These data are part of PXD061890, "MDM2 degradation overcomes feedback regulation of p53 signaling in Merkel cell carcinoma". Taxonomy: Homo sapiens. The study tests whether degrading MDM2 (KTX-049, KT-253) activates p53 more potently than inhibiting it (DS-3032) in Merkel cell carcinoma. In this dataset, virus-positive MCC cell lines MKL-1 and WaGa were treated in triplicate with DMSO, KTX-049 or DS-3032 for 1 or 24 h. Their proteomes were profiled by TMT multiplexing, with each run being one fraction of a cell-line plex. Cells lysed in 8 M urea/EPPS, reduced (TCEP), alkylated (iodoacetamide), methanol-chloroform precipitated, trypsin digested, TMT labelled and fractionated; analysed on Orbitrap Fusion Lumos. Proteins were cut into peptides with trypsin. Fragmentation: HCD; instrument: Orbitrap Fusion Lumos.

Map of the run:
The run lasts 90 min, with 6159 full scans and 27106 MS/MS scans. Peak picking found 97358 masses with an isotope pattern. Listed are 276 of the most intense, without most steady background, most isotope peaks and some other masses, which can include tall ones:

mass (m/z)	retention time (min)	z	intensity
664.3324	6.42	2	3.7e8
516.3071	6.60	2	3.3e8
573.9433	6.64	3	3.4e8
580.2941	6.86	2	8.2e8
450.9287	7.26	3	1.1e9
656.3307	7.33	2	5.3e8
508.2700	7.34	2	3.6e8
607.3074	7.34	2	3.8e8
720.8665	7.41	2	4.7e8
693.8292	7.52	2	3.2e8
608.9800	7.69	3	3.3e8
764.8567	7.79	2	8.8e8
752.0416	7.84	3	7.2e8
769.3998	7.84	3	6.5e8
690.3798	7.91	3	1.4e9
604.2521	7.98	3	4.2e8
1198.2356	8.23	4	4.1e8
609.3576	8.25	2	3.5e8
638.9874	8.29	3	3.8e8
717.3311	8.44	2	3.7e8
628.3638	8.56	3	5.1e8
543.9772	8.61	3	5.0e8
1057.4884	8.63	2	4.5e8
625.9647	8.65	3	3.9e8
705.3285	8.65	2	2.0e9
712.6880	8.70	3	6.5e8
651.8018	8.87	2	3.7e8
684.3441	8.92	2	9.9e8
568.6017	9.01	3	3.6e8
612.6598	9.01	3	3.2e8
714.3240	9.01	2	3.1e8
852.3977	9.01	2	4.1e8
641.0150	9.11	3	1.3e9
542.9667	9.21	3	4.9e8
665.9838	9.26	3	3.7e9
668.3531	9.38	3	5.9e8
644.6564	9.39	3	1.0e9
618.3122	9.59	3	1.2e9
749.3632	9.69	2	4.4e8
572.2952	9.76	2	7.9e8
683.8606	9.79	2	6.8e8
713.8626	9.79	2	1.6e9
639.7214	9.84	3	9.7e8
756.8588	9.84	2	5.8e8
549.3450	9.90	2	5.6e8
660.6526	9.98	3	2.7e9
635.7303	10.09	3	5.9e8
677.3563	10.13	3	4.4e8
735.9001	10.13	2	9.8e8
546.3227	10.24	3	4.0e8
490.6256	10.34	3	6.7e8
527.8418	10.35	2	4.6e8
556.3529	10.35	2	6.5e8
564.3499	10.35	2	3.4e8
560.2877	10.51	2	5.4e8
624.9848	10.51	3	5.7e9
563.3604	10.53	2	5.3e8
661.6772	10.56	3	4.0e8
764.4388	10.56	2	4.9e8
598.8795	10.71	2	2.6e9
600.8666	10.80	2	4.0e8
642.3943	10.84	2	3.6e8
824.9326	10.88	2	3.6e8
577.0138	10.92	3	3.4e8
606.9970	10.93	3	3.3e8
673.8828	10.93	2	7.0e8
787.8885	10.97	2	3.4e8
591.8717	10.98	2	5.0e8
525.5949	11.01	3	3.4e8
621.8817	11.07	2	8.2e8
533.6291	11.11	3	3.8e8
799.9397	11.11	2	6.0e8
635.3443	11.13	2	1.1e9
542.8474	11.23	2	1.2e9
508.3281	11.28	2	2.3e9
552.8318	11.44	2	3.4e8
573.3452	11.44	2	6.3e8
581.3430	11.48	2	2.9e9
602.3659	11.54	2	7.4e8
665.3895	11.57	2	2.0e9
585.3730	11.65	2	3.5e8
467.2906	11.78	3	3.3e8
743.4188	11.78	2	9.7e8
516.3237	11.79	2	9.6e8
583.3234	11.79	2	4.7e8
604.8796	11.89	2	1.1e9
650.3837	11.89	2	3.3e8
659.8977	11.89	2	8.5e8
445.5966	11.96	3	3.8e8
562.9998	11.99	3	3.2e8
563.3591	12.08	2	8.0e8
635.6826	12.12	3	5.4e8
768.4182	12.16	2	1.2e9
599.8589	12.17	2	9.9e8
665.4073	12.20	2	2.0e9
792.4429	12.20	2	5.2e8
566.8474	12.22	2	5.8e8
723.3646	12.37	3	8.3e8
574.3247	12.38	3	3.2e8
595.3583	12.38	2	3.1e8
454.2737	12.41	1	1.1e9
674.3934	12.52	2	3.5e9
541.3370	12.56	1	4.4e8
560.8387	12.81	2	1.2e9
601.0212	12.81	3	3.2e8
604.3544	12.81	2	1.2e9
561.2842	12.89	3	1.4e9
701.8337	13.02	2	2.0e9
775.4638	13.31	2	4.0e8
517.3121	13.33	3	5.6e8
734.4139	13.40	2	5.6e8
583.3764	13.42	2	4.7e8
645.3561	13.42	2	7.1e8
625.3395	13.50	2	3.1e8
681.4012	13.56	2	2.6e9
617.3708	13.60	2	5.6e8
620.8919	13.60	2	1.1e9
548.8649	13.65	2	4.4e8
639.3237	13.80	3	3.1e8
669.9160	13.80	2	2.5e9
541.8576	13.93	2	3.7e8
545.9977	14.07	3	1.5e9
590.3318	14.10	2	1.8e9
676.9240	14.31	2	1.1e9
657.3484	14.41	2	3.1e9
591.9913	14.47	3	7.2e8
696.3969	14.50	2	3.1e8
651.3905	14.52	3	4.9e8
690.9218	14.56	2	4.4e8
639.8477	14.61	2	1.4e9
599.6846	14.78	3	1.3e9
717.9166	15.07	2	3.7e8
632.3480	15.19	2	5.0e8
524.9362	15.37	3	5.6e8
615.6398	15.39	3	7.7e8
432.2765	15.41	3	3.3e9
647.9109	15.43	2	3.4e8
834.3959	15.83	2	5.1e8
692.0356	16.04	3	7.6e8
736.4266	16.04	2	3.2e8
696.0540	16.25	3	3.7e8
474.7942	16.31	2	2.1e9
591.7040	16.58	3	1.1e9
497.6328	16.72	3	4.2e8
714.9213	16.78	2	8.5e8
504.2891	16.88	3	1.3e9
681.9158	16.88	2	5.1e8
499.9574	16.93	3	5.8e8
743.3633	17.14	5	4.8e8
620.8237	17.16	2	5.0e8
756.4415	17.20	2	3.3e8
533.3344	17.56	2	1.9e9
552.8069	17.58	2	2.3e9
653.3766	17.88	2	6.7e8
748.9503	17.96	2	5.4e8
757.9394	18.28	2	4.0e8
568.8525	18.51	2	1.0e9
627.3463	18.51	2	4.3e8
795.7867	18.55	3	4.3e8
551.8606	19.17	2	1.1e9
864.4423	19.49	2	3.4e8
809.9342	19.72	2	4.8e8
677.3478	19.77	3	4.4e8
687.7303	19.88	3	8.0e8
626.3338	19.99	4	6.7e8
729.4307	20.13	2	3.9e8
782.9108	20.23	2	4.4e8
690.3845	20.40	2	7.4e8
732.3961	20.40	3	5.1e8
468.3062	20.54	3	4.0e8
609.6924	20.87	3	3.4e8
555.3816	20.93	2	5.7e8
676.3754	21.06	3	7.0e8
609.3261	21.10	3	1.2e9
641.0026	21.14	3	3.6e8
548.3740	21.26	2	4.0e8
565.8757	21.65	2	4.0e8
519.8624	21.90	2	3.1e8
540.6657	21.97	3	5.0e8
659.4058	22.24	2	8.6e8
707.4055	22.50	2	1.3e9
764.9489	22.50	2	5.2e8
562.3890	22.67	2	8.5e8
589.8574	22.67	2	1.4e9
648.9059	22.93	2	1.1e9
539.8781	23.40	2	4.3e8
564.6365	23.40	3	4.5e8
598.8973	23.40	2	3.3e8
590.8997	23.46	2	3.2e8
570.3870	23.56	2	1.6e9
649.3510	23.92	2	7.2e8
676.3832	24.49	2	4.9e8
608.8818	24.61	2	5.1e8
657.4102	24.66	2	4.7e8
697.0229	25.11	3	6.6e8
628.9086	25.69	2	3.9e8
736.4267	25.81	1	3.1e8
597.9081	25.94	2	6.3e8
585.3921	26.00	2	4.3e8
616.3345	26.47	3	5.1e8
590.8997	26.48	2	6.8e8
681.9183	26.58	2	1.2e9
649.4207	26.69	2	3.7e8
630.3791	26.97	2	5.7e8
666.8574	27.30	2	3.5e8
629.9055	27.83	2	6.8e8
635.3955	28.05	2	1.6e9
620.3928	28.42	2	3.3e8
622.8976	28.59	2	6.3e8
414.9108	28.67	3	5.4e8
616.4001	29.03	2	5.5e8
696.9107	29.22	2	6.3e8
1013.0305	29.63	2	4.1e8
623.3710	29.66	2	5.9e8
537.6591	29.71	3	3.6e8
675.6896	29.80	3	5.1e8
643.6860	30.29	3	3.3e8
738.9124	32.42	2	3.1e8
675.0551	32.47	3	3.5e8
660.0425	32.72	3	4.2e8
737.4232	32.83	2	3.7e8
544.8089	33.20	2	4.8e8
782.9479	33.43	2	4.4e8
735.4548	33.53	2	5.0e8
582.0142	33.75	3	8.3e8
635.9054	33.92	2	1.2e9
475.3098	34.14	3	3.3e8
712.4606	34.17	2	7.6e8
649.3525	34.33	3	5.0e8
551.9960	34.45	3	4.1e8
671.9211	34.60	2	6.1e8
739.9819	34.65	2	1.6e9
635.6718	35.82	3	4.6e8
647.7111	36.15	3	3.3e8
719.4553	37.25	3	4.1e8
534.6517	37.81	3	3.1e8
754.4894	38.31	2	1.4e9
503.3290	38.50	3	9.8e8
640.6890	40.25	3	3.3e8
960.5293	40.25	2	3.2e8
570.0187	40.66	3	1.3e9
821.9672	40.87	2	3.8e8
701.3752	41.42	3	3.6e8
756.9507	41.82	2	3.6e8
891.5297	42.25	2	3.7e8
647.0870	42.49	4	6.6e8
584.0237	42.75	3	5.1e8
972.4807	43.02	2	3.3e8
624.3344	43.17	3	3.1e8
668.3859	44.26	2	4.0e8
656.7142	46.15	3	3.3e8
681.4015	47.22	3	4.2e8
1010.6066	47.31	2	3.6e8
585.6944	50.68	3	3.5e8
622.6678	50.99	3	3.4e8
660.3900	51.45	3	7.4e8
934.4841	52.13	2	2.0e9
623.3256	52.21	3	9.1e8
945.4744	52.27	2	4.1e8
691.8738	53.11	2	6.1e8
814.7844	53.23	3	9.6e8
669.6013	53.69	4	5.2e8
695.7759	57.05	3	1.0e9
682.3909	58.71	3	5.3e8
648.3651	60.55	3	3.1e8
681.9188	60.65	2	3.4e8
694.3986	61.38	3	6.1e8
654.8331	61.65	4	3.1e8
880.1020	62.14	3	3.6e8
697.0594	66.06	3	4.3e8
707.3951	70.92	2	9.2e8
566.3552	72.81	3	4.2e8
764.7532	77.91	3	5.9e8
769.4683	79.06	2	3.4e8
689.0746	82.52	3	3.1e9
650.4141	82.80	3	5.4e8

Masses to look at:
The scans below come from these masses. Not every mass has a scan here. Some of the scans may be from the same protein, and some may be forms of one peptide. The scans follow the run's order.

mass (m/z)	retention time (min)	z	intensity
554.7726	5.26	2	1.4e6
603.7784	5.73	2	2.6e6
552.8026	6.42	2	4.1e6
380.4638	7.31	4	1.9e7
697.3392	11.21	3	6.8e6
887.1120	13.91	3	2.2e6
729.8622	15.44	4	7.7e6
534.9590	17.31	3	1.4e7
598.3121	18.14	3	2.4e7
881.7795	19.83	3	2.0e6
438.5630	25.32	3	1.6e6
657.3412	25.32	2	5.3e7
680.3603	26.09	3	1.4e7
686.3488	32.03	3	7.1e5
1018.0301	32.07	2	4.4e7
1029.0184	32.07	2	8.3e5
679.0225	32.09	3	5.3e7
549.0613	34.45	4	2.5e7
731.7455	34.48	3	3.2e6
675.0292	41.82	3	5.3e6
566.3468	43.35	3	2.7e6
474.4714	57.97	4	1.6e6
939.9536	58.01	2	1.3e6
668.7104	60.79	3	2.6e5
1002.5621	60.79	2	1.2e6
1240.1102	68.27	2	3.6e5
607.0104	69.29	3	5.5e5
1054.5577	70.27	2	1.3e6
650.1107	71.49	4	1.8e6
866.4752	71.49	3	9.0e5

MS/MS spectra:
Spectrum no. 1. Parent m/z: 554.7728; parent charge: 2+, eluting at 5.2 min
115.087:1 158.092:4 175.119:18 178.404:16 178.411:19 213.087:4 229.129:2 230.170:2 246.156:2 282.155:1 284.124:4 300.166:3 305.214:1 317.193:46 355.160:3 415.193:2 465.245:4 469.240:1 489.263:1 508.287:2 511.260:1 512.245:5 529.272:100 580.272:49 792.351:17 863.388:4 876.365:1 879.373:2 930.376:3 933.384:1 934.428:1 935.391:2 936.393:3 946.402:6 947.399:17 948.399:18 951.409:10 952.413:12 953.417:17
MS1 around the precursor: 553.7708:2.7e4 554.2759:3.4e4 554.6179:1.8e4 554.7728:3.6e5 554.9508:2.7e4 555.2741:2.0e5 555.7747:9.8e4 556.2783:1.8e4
Peptide: [TMTpro]-C[Carbamidomethyl]DPDAAR - 0.99
Fragment ions:
- y5, 529.272
- b2, 580.272
- y3, 317.193
- y1, 175.119
- b4, 792.351
- y5-NH3, 512.245
- y1-NH3, 158.092
- internal-PDA, 284.124
- internal-DP, 213.087
- b1, 465.245
- b5, 863.388
- y3-NH3, 300.166
- internal-PDAA, 355.160
- y2-NH3, 229.129
- y4-NH3, 415.193
- y2, 246.156
- b6, 934.428
- y5-H2O, 511.260
- cleaved tag, 305.214

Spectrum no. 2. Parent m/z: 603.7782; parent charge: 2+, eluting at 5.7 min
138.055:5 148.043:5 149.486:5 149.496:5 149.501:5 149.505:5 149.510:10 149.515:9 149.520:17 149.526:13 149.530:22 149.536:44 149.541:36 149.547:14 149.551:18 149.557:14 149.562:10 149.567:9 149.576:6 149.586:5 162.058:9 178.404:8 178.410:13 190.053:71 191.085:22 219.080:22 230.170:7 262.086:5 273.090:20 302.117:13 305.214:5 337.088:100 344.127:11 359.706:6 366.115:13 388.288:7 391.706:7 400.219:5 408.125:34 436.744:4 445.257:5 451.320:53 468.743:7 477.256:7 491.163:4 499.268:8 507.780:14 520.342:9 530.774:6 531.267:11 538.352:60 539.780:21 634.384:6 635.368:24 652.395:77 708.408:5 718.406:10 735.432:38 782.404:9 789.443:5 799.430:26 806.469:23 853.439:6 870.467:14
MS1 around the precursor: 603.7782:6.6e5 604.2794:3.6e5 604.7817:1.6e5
Peptide: [Acetyl]-M[Oxidation]MSM[Oxidation]NSK[TMTpro] - 0.60; alternatively [Acetyl]-M[Oxidation]M[Oxidation]SMNSK[TMTpro] - 0.40
Fragment ions, assuming the first:
- y3, 652.395
- b1, 190.053
- y2, 538.352
- y1, 451.320
- y4-CH4SO, 735.432
- b3, 408.125
- y4, 799.430
- y3-NH3, 635.368
- internal-MSM[Oxidation], 366.115
- b3-CH4SO, 344.127
- y2-H2O, 520.342
- a1, 162.058
- y4-NH3, 782.404
- y4-NH3(2+), 391.706
- y3-H2O, 634.384
- cleaved tag, 305.214
- y4(2+), 400.219
- b4-CH4SO, 491.163

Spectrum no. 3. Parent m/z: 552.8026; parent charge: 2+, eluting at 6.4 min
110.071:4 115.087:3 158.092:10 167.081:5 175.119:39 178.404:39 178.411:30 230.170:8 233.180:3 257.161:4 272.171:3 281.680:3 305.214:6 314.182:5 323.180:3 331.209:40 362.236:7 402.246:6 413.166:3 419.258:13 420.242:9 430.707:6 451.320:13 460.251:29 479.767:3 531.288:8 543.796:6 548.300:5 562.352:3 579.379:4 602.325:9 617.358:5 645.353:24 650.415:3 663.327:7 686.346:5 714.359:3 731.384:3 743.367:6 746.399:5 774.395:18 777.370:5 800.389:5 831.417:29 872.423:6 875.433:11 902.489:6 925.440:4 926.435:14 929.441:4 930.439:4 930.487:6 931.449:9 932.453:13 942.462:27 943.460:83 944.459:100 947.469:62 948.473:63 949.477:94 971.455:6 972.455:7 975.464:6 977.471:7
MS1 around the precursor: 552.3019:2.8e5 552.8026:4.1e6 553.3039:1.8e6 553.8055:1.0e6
Peptide: [TMTpro]-GGPEEGVR - 0.99
Fragment ions:
- y3, 331.209
- y1, 175.119
- b6, 831.417
- y4, 460.251
- b4, 645.353
- b5, 774.395
- b2, 419.258
- y1-NH3, 158.092
- b1, 362.236
- a7, 902.489
- cleaved tag, 305.214
- p-H2O(2+), 543.796
- b7, 930.487
- y7, 743.367
- y6, 686.346
- y3-NH3, 314.182
- a4, 617.358
- a5, 746.399
- y2-NH3, 257.161
- internal-GPEE, 413.166

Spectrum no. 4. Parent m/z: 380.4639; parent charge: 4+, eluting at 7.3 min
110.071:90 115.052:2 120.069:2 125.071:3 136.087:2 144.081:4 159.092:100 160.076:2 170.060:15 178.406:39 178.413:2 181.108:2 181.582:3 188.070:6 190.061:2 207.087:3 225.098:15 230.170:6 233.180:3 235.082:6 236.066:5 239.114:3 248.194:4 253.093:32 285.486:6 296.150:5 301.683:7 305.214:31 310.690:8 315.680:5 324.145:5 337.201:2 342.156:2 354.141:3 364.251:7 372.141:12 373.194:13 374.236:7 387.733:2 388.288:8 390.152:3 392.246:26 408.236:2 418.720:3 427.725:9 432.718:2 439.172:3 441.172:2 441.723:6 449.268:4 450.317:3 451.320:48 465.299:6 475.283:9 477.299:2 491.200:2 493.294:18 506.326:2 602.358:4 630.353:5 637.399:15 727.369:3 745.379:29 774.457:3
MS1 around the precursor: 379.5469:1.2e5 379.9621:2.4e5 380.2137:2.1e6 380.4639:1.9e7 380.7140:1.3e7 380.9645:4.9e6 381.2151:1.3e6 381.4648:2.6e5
Peptide: [TMTpro]-STHDHWK[TMTpro] - 0.99
Fragment ions:
- imm W, 159.092
- imm H, 110.071
- y1, 451.320
- internal-HD, 253.093
- cleaved tag, 305.214
- b4, 745.379
- b1, 392.246
- b2, 493.294
- y2, 637.399
- internal-HD-CO, 225.098
- b4(2+), 373.194
- b2-H2O, 475.283
- y2-NH3(2+), 310.690
- a1, 364.251
- b5(2+), 441.723
- a2, 465.299
- internal-HW, 324.145
- b3, 630.353
- b3(2+), 315.680
- internal-HW-CO, 296.150
- a3, 602.358
- internal-THD, 354.141
- internal-TH, 239.114
- internal-DHW, 439.172
- y3, 774.457
- internal-HDH, 390.152
- b4-H2O, 727.369
- y3(2+), 387.733
- internal-THDH, 491.200
- b5-H2O(2+), 432.718

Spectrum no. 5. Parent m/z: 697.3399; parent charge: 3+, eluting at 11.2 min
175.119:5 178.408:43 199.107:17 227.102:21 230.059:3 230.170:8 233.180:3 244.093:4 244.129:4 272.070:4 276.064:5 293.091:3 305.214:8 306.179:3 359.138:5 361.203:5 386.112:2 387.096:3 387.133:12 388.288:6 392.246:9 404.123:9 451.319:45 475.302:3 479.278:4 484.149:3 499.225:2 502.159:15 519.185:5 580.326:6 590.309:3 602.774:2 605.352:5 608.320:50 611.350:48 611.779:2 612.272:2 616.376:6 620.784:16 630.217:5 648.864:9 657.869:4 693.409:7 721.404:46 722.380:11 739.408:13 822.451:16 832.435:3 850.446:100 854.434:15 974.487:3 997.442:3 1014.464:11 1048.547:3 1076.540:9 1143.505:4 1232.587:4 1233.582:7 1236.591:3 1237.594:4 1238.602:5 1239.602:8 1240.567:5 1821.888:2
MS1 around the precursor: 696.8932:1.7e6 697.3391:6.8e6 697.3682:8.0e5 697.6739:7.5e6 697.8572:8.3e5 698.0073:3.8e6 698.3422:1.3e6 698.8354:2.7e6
Peptide: [TMTpro]-SSELEPEC[Carbamidomethyl]DQC[Carbamidomethyl]K[TMTpro] - 0.99
Fragment ions:
- b5, 850.446
- b3, 608.320
- y2, 611.350
- b4, 721.404
- y1, 451.319
- internal-EP, 227.102
- internal-EP-CO, 199.107
- y7(2+), 620.784
- a5, 822.451
- internal-PEC[Carbamidomethyl]D, 502.159
- y4, 854.434
- y3, 739.408
- internal-PEC[Carbamidomethyl], 387.133
- y5, 1014.464
- y3-NH3, 722.380
- b7, 1076.540
- internal-C[Carbamidomethyl]DQ, 404.123
- b1, 392.246
- cleaved tag, 305.214
- a4, 693.409
- a3, 580.326
- internal-PEC[Carbamidomethyl]DQ, 630.217
- y7, 1240.567
- internal-C[Carbamidomethyl]D, 276.064
- b2, 479.278
- internal-DQ, 244.093
- y6, 1143.505
- b5-H2O, 832.435
- b3-H2O, 590.309
- y2(2+), 306.179
- y5-NH3, 997.442
- a7, 1048.547
- y7-NH3(2+), 612.272
- y7-H2O(2+), 611.779
- y5-NH3(2+), 499.225

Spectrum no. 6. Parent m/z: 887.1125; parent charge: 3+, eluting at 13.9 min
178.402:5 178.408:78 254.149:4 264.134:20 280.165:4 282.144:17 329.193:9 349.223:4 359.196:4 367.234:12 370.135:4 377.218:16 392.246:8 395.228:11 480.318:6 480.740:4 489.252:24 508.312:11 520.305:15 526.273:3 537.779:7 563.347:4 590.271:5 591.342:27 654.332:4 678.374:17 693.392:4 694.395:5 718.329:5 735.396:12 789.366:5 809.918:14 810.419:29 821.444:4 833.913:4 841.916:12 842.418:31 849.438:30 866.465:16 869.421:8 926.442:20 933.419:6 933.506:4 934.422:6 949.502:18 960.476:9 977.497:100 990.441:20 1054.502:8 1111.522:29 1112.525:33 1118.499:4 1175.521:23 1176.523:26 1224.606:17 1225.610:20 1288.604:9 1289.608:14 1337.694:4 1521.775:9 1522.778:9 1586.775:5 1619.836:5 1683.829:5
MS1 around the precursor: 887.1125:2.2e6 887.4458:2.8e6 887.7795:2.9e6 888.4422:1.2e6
Peptide: [TMTpro]-SQASGNQPPSILGQGGSAQNM[Oxidation]GPR - 0.99
Fragment ions:
- b7, 977.497
- y12-CH4SO+i, 1112.525
- b6, 849.438
- y12-CH4SO, 1111.522
- b3, 591.342
- y12+i, 1176.523
- y12, 1175.521
- internal-PPS-H2O, 264.134
- y10, 990.441
- y10-CH4SO, 926.442
- y13-CH4SO+i, 1225.610
- a7, 949.502
- y13-CH4SO, 1224.606
- internal-PPS, 282.144
- b4, 678.374
- b2, 520.305
- y13+i, 1289.608
- y17-CH4SO(2+), 809.918
- b5, 735.396
- y17(2+), 841.916
- internal-PPSI, 395.228
- internal-PPSIL, 508.312
- y16-CH4SO+i, 1522.778
- b7-NH3, 960.476
- y13, 1288.604
- y16-CH4SO, 1521.775
- y3, 329.193
- y11-CH4SO, 1054.502
- b1, 392.246
- y9-CH4SO, 869.421
- y9+i, 934.422
- y9, 933.419
- y5, 590.271
- y7, 789.366
- y6, 718.329
- a6, 821.444
- y11, 1118.499
- a3, 563.347
- y6-CH4SO, 654.332
- y14-CH4SO, 1337.694
- y5-CH4SO, 526.273

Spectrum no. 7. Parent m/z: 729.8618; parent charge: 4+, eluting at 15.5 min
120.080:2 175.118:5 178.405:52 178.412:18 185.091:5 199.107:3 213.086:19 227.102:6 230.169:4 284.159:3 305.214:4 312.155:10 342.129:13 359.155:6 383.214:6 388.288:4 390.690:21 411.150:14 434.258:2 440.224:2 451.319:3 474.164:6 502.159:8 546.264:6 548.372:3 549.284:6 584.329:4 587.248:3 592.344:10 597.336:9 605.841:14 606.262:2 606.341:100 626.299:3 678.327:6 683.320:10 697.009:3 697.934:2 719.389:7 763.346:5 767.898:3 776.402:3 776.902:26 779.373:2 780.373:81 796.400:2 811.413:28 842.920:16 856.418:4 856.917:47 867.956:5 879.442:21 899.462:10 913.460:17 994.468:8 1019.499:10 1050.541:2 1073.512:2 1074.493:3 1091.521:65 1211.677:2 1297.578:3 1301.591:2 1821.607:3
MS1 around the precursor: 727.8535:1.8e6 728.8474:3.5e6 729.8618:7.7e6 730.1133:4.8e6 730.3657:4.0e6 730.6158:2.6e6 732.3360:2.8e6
Peptide: [TMTpro]-EDETK[TMTpro]PEDC[Carbamidomethyl]IPDVPGNEHAR - 0.99
Fragment ions:
- b5(2+), 606.341
- y7, 780.373
- y10, 1091.521
- b9(2+), 856.917
- b8(2+), 776.902
- y7(2+), 390.690
- y8, 879.442
- internal-PD, 213.086
- b10(2+), 913.460
- internal-PED, 342.129
- b12(2+), 1019.499
- y6, 683.320
- internal-PDV, 312.155
- b5-H2O(2+), 597.336
- y9, 994.468
- internal-PEDC[Carbamidomethyl], 502.159
- b7(2+), 719.389
- internal-PE, 227.102
- b3, 678.327
- b2, 549.284
- y10(2+), 546.264
- y3, 383.214
- internal-PD-CO, 185.091
- y7-NH3, 763.346
- y1, 175.118
- cleaved tag, 305.214
- y10-NH3, 1074.493
- y5, 626.299
- internal-PE-CO, 199.107
- b8-H2O(2+), 767.898
- b5, 1211.677
- b4, 779.373
- b1, 434.258
- y8(2+), 440.224
- y10-H2O, 1073.512
- internal-PGNEHA, 606.262

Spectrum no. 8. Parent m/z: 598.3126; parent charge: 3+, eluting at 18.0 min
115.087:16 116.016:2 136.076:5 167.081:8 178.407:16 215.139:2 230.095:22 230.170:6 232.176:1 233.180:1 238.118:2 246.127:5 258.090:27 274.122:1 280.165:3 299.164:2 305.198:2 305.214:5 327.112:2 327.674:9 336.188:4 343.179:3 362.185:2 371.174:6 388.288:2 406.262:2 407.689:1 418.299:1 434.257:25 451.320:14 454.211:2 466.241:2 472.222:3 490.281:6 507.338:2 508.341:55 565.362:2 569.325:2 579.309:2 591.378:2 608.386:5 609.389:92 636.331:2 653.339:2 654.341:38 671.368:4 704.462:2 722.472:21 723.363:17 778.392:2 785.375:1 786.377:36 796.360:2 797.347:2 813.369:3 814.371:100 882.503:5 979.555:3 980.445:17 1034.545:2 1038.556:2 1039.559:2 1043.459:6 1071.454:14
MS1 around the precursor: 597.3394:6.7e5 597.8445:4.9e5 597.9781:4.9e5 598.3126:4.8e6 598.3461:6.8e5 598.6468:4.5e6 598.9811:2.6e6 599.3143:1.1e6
Peptide: [TMTpro]-EYGC[Carbamidomethyl]PC[Carbamidomethyl]ITGK[TMTpro] - 0.99
Fragment ions:
- b4, 814.371
- y3, 609.389
- y2, 508.341
- b3, 654.341
- a4, 786.377
- internal-C[Carbamidomethyl]P, 258.090
- b1, 434.257
- internal-C[Carbamidomethyl]P-CO, 230.095
- y4, 722.472
- y1, 451.320
- b6, 1071.454
- a6, 1043.459
- y6(2+), 490.281
- internal-PC[Carbamidomethyl]I, 371.174
- imm Y, 136.076
- internal-C[Carbamidomethyl]I-CO, 246.127
- y5, 882.503
- cleaved tag, 305.214
- y6, 979.555
- internal-PC[Carbamidomethyl]IT, 472.222
- a2, 569.325
- y4-H2O, 704.462
- a1, 406.262
- y3-H2O, 591.378
- y3(2+), 305.198
- internal-IT, 215.139
- b3-H2O, 636.331
- b2-H2O, 579.309
- b4-H2O, 796.360
- internal-C[Carbamidomethyl]I, 274.122

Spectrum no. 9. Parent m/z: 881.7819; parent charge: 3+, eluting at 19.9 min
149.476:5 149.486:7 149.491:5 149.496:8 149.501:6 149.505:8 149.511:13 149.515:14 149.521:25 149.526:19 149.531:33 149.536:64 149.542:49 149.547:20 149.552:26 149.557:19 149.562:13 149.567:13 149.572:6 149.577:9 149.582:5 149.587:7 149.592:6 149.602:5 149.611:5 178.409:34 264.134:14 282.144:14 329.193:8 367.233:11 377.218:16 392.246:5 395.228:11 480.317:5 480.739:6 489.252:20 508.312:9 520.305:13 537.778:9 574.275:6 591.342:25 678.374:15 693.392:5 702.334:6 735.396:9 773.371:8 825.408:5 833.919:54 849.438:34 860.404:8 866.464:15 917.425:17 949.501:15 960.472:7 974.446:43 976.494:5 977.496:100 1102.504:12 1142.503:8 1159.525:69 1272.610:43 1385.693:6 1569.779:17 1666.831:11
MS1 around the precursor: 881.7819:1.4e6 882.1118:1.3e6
Against scan 6, the neutral mass is about 15.99 Da lighter. Shared peaks include that scan's b1, b2, b3, b4, b5, b6, b7 and y3. Moved by the same mass: scan 6's y5 to 574.275, y6 to 702.334, y7 to 773.371, y9 to 917.425, y10 to 974.446.
Peptide: [TMTpro]-SQASGNQPPSILGQGGSAQNMGPR - 0.99
Fragment ions:
- b7, 977.496
- y12, 1159.525
- y17(2+), 833.919
- y10, 974.446
- y13, 1272.610
- b6, 849.438
- b3, 591.342
- y16, 1569.779
- y9, 917.425
- a7, 949.501
- b4, 678.374
- internal-PPS, 282.144
- internal-PPS-H2O, 264.134
- b2, 520.305
- y11, 1102.504
- internal-PPSI, 395.228
- y17, 1666.831
- b5, 735.396
- internal-PPSIL, 508.312
- y7, 773.371
- y8, 860.404
- y12-NH3, 1142.503
- y3, 329.193
- b7-NH3, 960.472
- y5, 574.275
- y14, 1385.693
- y6, 702.334
- y17-NH3(2+), 825.408
- b1, 392.246

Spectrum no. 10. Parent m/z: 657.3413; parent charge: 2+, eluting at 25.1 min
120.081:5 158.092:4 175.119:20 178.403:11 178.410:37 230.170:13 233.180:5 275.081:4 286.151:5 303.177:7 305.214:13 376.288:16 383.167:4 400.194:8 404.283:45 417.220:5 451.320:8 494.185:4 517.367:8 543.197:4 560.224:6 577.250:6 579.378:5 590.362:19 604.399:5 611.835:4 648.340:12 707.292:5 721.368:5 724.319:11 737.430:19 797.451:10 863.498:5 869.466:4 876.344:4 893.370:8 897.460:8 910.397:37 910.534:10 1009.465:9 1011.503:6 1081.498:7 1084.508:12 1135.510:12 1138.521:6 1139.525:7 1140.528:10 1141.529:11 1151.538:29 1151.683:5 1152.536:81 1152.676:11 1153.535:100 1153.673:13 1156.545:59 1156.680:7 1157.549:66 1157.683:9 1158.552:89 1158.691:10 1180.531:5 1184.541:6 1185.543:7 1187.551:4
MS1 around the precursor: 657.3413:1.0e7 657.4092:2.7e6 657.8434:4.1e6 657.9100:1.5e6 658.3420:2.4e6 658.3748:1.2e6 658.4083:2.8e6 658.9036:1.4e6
Peptide: [TMTpro]-VWFC[Carbamidomethyl]NQR - 0.99
Fragment ions:
- b1, 404.283
- y6, 910.397
- y1, 175.119
- b3, 737.430
- b2, 590.362
- a1, 376.288
- cleaved tag, 305.214
- p-H2O(2+), 648.340
- y5, 724.319
- y3-NH3, 400.194
- y6-NH3, 893.370
- b4, 897.460
- y2, 303.177
- b5, 1011.503
- y4, 577.250
- y4-NH3, 560.224
- y3, 417.220
- y2-NH3, 286.151
- y5-NH3, 707.292
- imm F, 120.081
- y1-NH3, 158.092
- a4, 869.466
- internal-WFC[Carbamidomethyl], 494.185

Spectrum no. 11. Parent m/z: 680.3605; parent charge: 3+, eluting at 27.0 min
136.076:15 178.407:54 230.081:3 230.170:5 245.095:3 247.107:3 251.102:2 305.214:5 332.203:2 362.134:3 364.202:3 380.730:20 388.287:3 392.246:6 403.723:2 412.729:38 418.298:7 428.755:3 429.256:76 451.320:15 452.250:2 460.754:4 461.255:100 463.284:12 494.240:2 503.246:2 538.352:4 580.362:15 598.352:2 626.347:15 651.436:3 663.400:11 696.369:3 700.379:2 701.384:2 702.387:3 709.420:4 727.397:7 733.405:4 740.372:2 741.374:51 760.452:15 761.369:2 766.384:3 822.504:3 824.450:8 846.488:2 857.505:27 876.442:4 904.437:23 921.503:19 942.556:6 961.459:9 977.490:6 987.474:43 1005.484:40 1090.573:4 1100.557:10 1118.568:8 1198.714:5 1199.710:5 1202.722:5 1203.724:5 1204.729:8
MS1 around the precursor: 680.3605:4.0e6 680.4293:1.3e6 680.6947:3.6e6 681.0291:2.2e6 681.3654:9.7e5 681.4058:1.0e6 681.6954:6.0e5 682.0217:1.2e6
Peptide: [TMTpro]-SAYDYTIPPM[Oxidation]EK[TMTpro] - 0.99
Fragment ions:
- y5(2+), 461.255
- y5-CH4SO(2+), 429.256
- b4, 741.374
- b6-H2O, 987.474
- b6, 1005.484
- y4(2+), 412.729
- y5-CH4SO, 857.505
- b5, 904.437
- y4-CH4SO(2+), 380.730
- y5, 921.503
- y4-CH4SO, 760.452
- y1, 451.320
- imm Y, 136.076
- y2, 580.362
- b3, 626.347
- b2, 463.284
- y3-CH4SO, 663.400
- b7-H2O, 1100.557
- y4, 824.450
- b7, 1118.568
- y3, 727.397
- a6, 977.490
- b1, 392.246
- cleaved tag, 305.214
- a7, 1090.573
- a5, 876.442
- y3(2+), 364.202
- internal-PM[Oxidation], 245.095
- a3, 598.352
- y3-CH4SO(2+), 332.203
- y5-H2O(2+), 452.250
- y4-H2O(2+), 403.723

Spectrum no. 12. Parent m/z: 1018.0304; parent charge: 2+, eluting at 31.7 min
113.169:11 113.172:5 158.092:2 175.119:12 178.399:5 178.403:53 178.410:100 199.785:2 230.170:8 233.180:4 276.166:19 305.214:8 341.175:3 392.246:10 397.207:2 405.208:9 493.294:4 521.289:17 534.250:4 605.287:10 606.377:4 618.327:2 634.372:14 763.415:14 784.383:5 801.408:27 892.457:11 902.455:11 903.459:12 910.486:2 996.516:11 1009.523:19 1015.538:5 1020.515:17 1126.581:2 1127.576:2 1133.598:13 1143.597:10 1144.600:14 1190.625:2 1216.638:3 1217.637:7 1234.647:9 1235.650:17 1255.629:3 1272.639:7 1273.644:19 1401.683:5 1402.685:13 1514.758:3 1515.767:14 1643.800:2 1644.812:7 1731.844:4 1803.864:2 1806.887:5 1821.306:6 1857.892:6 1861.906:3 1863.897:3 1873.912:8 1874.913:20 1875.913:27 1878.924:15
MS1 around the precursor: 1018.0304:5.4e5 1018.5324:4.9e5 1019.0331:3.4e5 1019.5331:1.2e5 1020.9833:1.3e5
Peptide: [TMTpro]-SELEEQLTPVAEETR - 0.99
Fragment ions:
- y7, 801.408
- y2, 276.166
- p-NH3(2+), 1009.523
- b2, 521.289
- b6, 1020.515
- y10+i, 1144.600
- b4, 763.415
- b3, 634.372
- b7, 1133.598
- y1, 175.119
- y8+i, 903.459
- y8, 902.455
- b5, 892.457
- y10, 1143.597
- b1, 392.246
- y5, 605.287
- b8, 1234.647
- y3, 405.208
- cleaved tag, 305.214
- y11, 1272.639
- y12, 1401.683
- y9, 1015.538
- y7-NH3, 784.383
- y4, 534.250
- a2, 493.294
- a3, 606.377
- y13, 1514.758
- b8-H2O, 1216.638
- y14, 1643.800
- y1-NH3, 158.092
- y10-NH3+i, 1127.576
- internal-PVAE, 397.207
- y10-NH3, 1126.581

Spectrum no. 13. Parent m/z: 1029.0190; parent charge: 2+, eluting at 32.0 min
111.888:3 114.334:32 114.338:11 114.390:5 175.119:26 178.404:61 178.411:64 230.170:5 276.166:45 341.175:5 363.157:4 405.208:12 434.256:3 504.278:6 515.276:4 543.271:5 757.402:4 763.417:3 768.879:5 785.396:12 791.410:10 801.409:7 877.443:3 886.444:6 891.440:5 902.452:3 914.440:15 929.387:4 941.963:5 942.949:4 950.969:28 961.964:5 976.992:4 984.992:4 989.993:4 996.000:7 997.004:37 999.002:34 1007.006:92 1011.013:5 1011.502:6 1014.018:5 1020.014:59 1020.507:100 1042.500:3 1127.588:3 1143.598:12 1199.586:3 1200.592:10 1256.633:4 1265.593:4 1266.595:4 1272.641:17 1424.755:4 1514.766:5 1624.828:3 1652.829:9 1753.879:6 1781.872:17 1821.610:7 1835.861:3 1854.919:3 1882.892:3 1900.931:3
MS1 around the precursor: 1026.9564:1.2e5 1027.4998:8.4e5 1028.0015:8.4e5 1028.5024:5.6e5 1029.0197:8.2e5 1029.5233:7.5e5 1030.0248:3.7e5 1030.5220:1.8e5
Against scan 12, the neutral mass is about 21.98 Da heavier. The peaks in common include scan 12's y1, y2, y3, y7, y8, y10, y11 and y13. Moved by the same mass: that scan's b2 to 543.271, b4 to 785.396, b5 to 914.440, b6 to 1042.500, b8 to 1256.633.
Peptide: [TMTpro]-SELEEQLTPVAEETR plus a sodium ion in place of a proton (+21.982 Da), site not determined - 0.90
Fragment ions:
- p-NH3(2+), 1020.507
- p-H2O(2+), 1020.014
- y2, 276.166
- y1, 175.119
- y11, 1272.641
- b13, 1781.872
- b5, 914.440
- y3, 405.208
- b4, 785.396
- y10, 1143.598
- b12, 1652.829
- y7, 801.409
- a5, 886.444
- a13, 1753.879
- b2, 543.271
- y13, 1514.766
- a2, 515.276
- a4, 757.402
- b8, 1256.633
- y8, 902.452
- a12, 1624.828
- b6, 1042.500

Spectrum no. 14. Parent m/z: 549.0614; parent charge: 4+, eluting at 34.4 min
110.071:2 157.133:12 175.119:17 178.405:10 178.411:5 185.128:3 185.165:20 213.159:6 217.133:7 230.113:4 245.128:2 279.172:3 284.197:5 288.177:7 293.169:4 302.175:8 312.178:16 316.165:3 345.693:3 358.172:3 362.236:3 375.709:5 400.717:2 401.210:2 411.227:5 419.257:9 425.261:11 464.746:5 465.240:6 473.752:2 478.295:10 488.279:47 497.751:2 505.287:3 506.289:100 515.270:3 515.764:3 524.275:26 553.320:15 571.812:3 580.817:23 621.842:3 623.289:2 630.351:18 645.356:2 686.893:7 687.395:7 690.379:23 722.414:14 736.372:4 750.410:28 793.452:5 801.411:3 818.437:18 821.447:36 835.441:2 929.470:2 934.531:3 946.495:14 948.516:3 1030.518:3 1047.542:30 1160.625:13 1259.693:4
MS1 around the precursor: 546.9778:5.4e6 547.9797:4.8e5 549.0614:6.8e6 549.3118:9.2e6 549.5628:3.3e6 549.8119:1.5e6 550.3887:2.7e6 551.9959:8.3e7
Peptide: [TMTpro]-GGSPFAIVITQQHQIHR - 0.99
Fragment ions:
- b3, 506.289
- b3-H2O, 488.279
- b6, 821.447
- y8, 1047.542
- b5, 750.410
- y8(2+), 524.275
- y9(2+), 580.817
- y5, 690.379
- internal-IV-CO, 185.165
- y10(2+), 630.351
- y6, 818.437
- y1, 175.119
- y2, 312.178
- y4, 553.320
- y12(2+), 722.414
- y7, 946.495
- y9, 1160.625
- internal-AI-CO, 157.133
- y3, 425.261
- a3, 478.295
- b2, 419.257
- y11(2+)+i, 687.395
- y11(2+), 686.893
- internal-PF-CO, 217.133
- internal-IV, 213.159
- y7-NH3(2+), 465.240
- a6, 793.452
- internal-AIV, 284.197
- internal-TQ, 230.113
- y10, 1259.693
- internal-AI, 185.128
- b7, 934.531
- y8-NH3, 1030.518
- internal-PFA, 316.165
- y9-H2O(2+), 571.812
- y8-NH3(2+), 515.764
- y10-NH3(2+), 621.842
- y8-H2O(2+), 515.270
- y6-NH3, 801.411
- y5(2+), 345.693
- internal-TQQ, 358.172
- b1, 362.236
- y7(2+), 473.752
- y7-NH3, 929.470
- y6-NH3(2+), 401.210
- imm H, 110.071
- internal-PF, 245.128

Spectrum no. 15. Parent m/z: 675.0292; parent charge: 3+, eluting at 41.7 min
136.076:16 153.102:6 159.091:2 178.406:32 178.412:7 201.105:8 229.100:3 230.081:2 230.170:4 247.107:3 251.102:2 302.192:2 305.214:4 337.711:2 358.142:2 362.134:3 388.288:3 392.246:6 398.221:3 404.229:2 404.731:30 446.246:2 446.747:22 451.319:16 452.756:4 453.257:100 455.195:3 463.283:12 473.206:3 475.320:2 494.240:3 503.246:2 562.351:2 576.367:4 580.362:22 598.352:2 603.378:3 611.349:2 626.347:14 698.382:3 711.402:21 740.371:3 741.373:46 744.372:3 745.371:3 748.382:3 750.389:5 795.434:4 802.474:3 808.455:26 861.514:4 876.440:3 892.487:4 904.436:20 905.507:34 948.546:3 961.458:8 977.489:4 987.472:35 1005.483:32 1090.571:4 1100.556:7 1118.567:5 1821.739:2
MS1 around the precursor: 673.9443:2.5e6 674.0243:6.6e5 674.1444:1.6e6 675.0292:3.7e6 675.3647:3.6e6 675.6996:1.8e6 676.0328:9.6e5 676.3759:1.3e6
Compared with scan 11, this peptide measures about 15.99 Da lighter. Shared peaks include scan 11's b2, b3, b4, b5, b6, b7, y1 and y2. Moved by the same mass, divided by the ion's charge: scan 11's y3 to 711.402, y4 to 808.455, y4(2+) to 404.731, y5 to 905.507, y5(2+) to 453.257.
Peptide: [TMTpro]-SAYDYTIPPMEK[TMTpro] - 0.99
Fragment ions:
- y5(2+), 453.257
- b4, 741.373
- b6-H2O, 987.472
- y5, 905.507
- b6, 1005.483
- y4(2+), 404.731
- y4, 808.455
- y2, 580.362
- y3, 711.402
- b5, 904.436
- y1, 451.319
- imm Y, 136.076
- b3, 626.347
- b2, 463.283
- internal-PM-CO, 201.105
- b7-H2O, 1100.556
- b1, 392.246
- b7, 1118.567
- a6, 977.489
- a7, 1090.571
- cleaved tag, 305.214
- a5, 876.440
- internal-PM, 229.100
- internal-PPME, 455.195
- a3, 598.352
- internal-PME, 358.142
- y2-H2O, 562.351

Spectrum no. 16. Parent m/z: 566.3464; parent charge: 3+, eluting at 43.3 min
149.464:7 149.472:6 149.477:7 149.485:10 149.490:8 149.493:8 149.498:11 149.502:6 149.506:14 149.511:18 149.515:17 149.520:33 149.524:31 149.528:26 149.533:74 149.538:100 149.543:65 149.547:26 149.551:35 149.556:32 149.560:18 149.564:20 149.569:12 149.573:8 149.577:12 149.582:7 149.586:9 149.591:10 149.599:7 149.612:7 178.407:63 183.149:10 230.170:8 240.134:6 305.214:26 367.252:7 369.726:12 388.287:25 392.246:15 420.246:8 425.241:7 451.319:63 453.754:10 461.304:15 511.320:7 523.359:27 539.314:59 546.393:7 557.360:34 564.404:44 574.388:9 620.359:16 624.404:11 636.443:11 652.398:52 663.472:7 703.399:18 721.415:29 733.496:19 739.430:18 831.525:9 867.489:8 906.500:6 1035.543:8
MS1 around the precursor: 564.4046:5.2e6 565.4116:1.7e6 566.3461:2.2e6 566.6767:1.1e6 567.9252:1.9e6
Peptide: not identified

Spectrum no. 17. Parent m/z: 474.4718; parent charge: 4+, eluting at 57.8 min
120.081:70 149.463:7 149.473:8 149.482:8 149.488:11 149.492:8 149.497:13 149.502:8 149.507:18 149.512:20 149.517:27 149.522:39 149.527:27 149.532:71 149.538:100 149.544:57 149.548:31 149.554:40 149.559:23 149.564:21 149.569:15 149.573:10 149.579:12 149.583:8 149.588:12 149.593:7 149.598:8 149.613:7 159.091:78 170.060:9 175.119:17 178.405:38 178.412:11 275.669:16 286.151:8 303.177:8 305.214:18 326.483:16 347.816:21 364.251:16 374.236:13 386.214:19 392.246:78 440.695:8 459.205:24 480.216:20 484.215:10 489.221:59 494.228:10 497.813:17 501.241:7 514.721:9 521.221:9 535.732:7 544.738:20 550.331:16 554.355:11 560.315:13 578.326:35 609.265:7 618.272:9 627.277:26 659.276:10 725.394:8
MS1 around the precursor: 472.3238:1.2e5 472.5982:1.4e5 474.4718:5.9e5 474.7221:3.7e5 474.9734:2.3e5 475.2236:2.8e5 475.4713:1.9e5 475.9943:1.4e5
Peptide: [TMTpro]-SWFEPLVEDM[Oxidation]QR with a calcium ion in place of two protons (+37.947 Da); the site is not settled - 0.90
Fragment ions:
- imm W, 159.091
- b1, 392.246
- imm F, 120.081
- y8-CH4SO(2+), 489.221
- b2, 578.326
- y10-CH4SO(2+), 627.277
- y3-CH4SO, 386.214
- cleaved tag, 305.214
- y1, 175.119
- a2, 550.331
- a1, 364.251
- b2-H2O, 560.315
- y10(2+), 659.276
- y8(2+), 521.221
- b3, 725.394
- y2, 303.177
- y2-NH3, 286.151
- y4-CH4SO, 501.241

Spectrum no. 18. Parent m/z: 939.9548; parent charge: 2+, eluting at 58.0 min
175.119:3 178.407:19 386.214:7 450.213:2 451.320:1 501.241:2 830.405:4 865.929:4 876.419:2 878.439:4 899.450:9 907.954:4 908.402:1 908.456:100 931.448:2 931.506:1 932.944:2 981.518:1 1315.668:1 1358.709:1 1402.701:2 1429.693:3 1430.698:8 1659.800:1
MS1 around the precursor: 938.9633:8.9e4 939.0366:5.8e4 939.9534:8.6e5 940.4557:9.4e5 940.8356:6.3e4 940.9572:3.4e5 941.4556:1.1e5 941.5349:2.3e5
Peptide: [TMTpro]-SWFEPLVEDM[Oxidation]QR with a sodium ion in place of a proton (+21.982 Da) (unlocalised) - 0.40
Fragment ions:
- y3-CH4SO, 386.214
- p-CH4SO(2+), 907.954
- y1, 175.119
- b9, 1429.693
- b4, 876.419
- p-NH3(2+), 931.448
- y3, 450.213
- y4-CH4SO, 501.241

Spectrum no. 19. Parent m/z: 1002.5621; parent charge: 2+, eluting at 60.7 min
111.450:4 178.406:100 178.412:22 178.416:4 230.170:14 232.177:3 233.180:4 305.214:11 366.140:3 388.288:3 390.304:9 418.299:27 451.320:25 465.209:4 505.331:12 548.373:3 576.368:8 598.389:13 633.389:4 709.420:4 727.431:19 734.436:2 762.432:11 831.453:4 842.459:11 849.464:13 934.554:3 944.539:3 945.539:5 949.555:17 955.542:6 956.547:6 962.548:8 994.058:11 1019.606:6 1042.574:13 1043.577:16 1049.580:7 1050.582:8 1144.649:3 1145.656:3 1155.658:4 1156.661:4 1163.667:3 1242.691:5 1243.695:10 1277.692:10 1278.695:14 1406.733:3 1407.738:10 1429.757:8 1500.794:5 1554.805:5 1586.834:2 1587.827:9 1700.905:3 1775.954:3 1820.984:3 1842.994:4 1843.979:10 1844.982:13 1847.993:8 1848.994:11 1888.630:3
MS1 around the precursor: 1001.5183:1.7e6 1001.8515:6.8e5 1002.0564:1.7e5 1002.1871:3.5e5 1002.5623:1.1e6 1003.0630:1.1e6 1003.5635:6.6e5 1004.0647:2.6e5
Peptide: [TMTpro]-LSAGESISLDEFK[TMTpro] - 0.99
Fragment ions:
- b1, 418.299
- y1, 451.320
- y3, 727.431
- y6+i, 1043.577
- b10+i, 1278.695
- y6, 1042.574
- b6, 849.464
- y2, 598.389
- b2, 505.331
- y4, 842.459
- b5, 762.432
- cleaved tag, 305.214
- b10, 1277.692
- a1, 390.304
- b3, 576.368
- b8+i, 1050.582
- b7, 962.548
- b8, 1049.580
- y5+i, 956.547
- y5, 955.542
- y8, 1242.691
- y3-H2O, 709.420
- b6-H2O, 831.453
- y7+i, 1156.661
- y7, 1155.658
- b4, 633.389
- a3, 548.373
- b9-H2O+i, 1145.656
- a7, 934.554
- b7-H2O, 944.539
- b11, 1406.733
- b9-H2O, 1144.649
- y12, 1586.834
- a5, 734.436

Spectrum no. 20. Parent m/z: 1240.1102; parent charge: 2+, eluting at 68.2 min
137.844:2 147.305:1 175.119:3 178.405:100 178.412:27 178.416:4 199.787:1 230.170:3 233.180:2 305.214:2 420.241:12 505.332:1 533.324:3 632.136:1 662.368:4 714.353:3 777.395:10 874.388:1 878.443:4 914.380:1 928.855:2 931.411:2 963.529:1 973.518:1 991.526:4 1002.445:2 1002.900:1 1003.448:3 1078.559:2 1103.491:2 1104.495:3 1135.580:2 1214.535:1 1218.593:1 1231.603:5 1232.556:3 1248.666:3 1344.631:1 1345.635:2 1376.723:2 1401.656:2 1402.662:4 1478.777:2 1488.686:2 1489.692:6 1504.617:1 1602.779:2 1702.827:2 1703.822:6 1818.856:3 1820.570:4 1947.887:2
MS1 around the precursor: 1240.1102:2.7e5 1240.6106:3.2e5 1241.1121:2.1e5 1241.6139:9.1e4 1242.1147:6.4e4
Peptide: [TMTpro]-DIEDTLSGIQTAGC[Carbamidomethyl]GSTFFR - 0.99
Fragment ions:
- b1, 420.241
- b4, 777.395
- p-NH3(2+), 1231.603
- b3, 662.368
- b5, 878.443
- b6, 991.526
- b2, 533.324
- y10+i, 1104.495
- b9, 1248.666
- y1, 175.119
- y6, 714.353
- y13, 1401.656
- y10, 1103.491
- y8, 931.411
- b7, 1078.559
- cleaved tag, 305.214
- y16, 1702.827
- y9, 1002.445
- y14, 1488.686
- y12+i, 1345.635
- b10, 1376.723
- b8, 1135.580
- a2, 505.332
- y8-NH3, 914.380
- b6-H2O, 973.518
- y11-NH3, 1214.535
- a6, 963.529
- y7, 874.388
- y12, 1344.631

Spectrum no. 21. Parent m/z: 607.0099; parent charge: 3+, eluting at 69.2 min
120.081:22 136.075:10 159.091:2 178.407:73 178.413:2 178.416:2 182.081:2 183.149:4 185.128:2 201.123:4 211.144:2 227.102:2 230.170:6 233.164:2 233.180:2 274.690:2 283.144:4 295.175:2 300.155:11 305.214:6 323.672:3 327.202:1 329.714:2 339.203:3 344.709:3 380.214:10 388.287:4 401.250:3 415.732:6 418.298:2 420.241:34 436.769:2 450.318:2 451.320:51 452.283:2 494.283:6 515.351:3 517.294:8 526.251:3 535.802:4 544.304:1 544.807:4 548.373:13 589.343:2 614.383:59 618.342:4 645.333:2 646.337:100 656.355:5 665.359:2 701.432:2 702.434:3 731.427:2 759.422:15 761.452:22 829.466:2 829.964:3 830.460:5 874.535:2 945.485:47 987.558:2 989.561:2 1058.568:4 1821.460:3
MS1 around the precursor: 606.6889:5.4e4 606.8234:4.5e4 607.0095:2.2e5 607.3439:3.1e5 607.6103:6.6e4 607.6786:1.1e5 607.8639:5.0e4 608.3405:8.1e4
Peptide: [TMTpro]-DPEIADLFYK[TMTpro] - 0.99
Fragment ions:
- b3, 646.337
- y2, 614.383
- y1, 451.320
- b6, 945.485
- b1, 420.241
- imm F, 120.081
- y3, 761.452
- b4, 759.422
- internal-IAD, 300.155
- imm Y, 136.075
- b2, 517.294
- cleaved tag, 305.214
- b5, 830.460
- b7, 1058.568
- a3, 618.342
- internal-PEIAD, 526.251
- a4, 731.427
- internal-PE, 227.102
- y5, 989.561
- y4, 874.535
- internal-IA, 185.128

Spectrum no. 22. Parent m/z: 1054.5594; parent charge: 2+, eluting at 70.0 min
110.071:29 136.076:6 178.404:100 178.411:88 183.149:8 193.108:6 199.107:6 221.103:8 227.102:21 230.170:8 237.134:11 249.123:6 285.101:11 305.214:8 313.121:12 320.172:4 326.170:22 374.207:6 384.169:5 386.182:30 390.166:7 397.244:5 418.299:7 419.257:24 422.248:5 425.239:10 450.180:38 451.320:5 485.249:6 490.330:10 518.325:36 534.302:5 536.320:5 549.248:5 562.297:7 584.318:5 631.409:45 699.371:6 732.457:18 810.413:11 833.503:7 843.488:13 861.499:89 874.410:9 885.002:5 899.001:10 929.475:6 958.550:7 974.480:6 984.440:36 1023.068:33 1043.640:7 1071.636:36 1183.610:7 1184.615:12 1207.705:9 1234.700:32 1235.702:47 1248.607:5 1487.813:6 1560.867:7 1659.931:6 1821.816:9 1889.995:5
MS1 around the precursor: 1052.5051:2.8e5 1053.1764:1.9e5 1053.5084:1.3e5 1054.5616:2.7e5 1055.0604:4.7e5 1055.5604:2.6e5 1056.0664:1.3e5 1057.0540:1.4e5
Peptide: [TMTpro]-NVITEPIYPEVVHM[Oxidation]F - 0.99
Fragment ions:
- b5, 861.499
- b8+i, 1235.702
- b3, 631.409
- y3, 450.180
- b2, 518.325
- b7, 1071.636
- b8, 1234.700
- y3-CH4SO, 386.182
- imm H, 110.071
- b1, 419.257
- internal-PEV, 326.170
- b4, 732.457
- b5-H2O, 843.488
- y2, 313.121
- y7-CH4SO, 810.413
- a2, 490.330
- internal-PEVV, 425.239
- y7, 874.410
- cleaved tag, 305.214
- internal-YPE, 390.166
- y10-CH4SO, 1183.610
- b6, 958.550
- a7, 1043.640
- a5, 833.503
- internal-PEVVH, 562.297
- imm Y, 136.076
- y4-CH4SO, 485.249
- y2-CH4SO, 249.123
- internal-PIY, 374.207
- internal-PIYPEV, 699.371
- internal-VHM[Oxidation], 384.169
- y4, 549.248
- y5-CH4SO, 584.318

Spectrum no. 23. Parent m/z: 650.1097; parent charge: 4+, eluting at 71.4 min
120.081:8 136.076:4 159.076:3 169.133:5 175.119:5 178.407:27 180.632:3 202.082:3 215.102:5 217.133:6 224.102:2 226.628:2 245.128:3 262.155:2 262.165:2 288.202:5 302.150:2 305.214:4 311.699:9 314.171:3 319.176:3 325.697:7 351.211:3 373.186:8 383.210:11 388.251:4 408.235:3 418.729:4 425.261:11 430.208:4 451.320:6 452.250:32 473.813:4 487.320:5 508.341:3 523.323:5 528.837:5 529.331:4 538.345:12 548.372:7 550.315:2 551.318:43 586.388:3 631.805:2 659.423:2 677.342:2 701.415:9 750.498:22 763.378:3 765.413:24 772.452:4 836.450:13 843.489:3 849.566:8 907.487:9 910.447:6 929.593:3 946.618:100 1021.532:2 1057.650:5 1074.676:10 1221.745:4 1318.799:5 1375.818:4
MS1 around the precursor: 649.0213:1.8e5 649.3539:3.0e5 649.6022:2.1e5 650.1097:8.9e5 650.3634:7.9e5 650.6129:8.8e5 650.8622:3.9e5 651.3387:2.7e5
Peptide: [TMTpro]-M[Oxidation]VVDAANSNGPFQPVVLLHIR - 0.99
Fragment ions:
- y8, 946.618
- b2, 551.318
- b1, 452.250
- b4, 765.413
- y6, 750.498
- b5, 836.450
- y4, 538.345
- y3, 425.261
- y9, 1074.676
- b6, 907.487
- b4-CH4SO, 701.415
- internal-PFQ, 373.186
- y7, 849.566
- imm F, 120.081
- internal-PF-CO, 217.133
- y11, 1318.799
- a2, 523.323
- internal-VD, 215.102
- y1, 175.119
- y2, 288.202
- y9-NH3, 1057.650
- b2-CH4SO, 487.320
- y12, 1375.818
- internal-GPFQ, 430.208
- cleaved tag, 305.214
- y10, 1221.745
- y8(2+), 473.813
- b5-CH4SO, 772.452
- y9-NH3(2+), 529.331
- y8-NH3, 929.593
- internal-PF, 245.128
- b6-CH4SO, 843.489
- internal-VVD, 314.171
- internal-NS, 202.082
- b3-CH4SO, 586.388
- y3-NH3, 408.235
- b7, 1021.532
- internal-GPF, 302.150
- internal-PVVLLH, 659.423

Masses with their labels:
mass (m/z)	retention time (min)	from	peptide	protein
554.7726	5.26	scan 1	[TMTpro]-C[Carbamidomethyl]DPDAAR	PPA1
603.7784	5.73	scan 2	[Acetyl]-M[Oxidation]MSM[Oxidation]NSK[TMTpro] (site uncertain)	POU4F1
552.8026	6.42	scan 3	[TMTpro]-GGPEEGVR	NCOA5
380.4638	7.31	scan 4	[TMTpro]-STHDHWK[TMTpro]	PPA1
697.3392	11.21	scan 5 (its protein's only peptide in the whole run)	[TMTpro]-SSELEPEC[Carbamidomethyl]DQC[Carbamidomethyl]K[TMTpro]	MEGF9 (rests on one peptide)
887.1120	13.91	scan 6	[TMTpro]-SQASGNQPPSILGQGGSAQNM[Oxidation]GPR	NCOA5
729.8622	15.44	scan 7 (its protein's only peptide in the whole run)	[TMTpro]-EDETK[TMTpro]PEDC[Carbamidomethyl]IPDVPGNEHAR	RP9 (rests on one peptide)
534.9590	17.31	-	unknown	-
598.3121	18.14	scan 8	[TMTpro]-EYGC[Carbamidomethyl]PC[Carbamidomethyl]ITGK[TMTpro]	GFM1
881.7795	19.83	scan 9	[TMTpro]-SQASGNQPPSILGQGGSAQNMGPR	NCOA5
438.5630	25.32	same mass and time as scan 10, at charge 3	[TMTpro]-VWFC[Carbamidomethyl]NQR	POU4F1 (or a close relative)
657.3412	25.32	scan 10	[TMTpro]-VWFC[Carbamidomethyl]NQR	POU4F1 (or a close relative)
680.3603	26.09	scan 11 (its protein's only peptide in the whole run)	[TMTpro]-SAYDYTIPPM[Oxidation]EK[TMTpro]	DUT (rests on one peptide)
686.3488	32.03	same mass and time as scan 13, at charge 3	[TMTpro]-SELEEQLTPVAEETR, carrying a sodium ion in place of a proton (+21.982 Da) at an undetermined site	APOE
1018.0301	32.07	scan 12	[TMTpro]-SELEEQLTPVAEETR	APOE
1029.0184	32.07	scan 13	[TMTpro]-SELEEQLTPVAEETR and a sodium ion in place of a proton (+21.982 Da), position not fixed by the fragments	APOE
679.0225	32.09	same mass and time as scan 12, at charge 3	[TMTpro]-SELEEQLTPVAEETR	APOE
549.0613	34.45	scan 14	[TMTpro]-GGSPFAIVITQQHQIHR	NCOA5
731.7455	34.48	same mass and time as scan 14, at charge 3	[TMTpro]-GGSPFAIVITQQHQIHR	NCOA5
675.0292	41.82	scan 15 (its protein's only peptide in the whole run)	[TMTpro]-SAYDYTIPPMEK[TMTpro]	DUT (rests on one peptide)
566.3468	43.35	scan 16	unknown	-
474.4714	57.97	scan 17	[TMTpro]-SWFEPLVEDM[Oxidation]QR plus a calcium ion in place of two protons (+37.947 Da), site not determined	APOE
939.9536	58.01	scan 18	[TMTpro]-SWFEPLVEDM[Oxidation]QR, carrying a sodium ion in place of a proton (+21.982 Da) at an undetermined site (only a guess)	APOE, if the peptide is right
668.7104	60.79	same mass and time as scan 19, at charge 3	[TMTpro]-LSAGESISLDEFK[TMTpro]	MICU2
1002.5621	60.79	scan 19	[TMTpro]-LSAGESISLDEFK[TMTpro]	MICU2
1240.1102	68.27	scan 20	[TMTpro]-DIEDTLSGIQTAGC[Carbamidomethyl]GSTFFR	MICU2
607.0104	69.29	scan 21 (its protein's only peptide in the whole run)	[TMTpro]-DPEIADLFYK[TMTpro]	TAOK3 (rests on one peptide)
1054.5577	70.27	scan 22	[TMTpro]-NVITEPIYPEVVHM[Oxidation]F	PPP2R5C
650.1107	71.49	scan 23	[TMTpro]-M[Oxidation]VVDAANSNGPFQPVVLLHIR	PPP2R5C
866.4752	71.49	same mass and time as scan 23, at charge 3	[TMTpro]-M[Oxidation]VVDAANSNGPFQPVVLLHIR	PPP2R5C

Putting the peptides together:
- Scans 1 and 4: 2 peptides of Inorganic pyrophosphatase (PPA1, Q15181). These scans cover residues 222-228 and 254-260 of its 289 residues.
- Scans 2 and 10: 2 peptides of POU domain, class 4, transcription factor 1 (POU4F1, Q01851). These scans cover residues 1-7 and 401-407 of its 419 residues. 1 of the peptides could also come from a close relative.
- Scans 3, 6, 9 and 14: 3 peptides of Nuclear receptor coactivator 5 (NCOA5, Q9HCD5). These scans cover residues 248-264, 328-335 and 477-500 of its 579 residues.
- Scans 12, 13 and 17: 2 peptides of Apolipoprotein E (APOE, P02649). These scans cover residues 94-108 and 281-292 of its 317 residues. Scan 18 may belong here too.
- Scans 19 and 20: 2 peptides of Calcium uptake protein 2, mitochondrial (MICU2, Q8IYU8). These scans cover residues 131-150 and 307-319 of its 434 residues.
- Scans 22 and 23: 2 peptides of Serine/threonine-protein phosphatase 2A 56 kDa regulatory subunit gamma isoform (PPP2R5C, Q13362). These scans cover residues 11-31 and 85-99 of its 524 residues.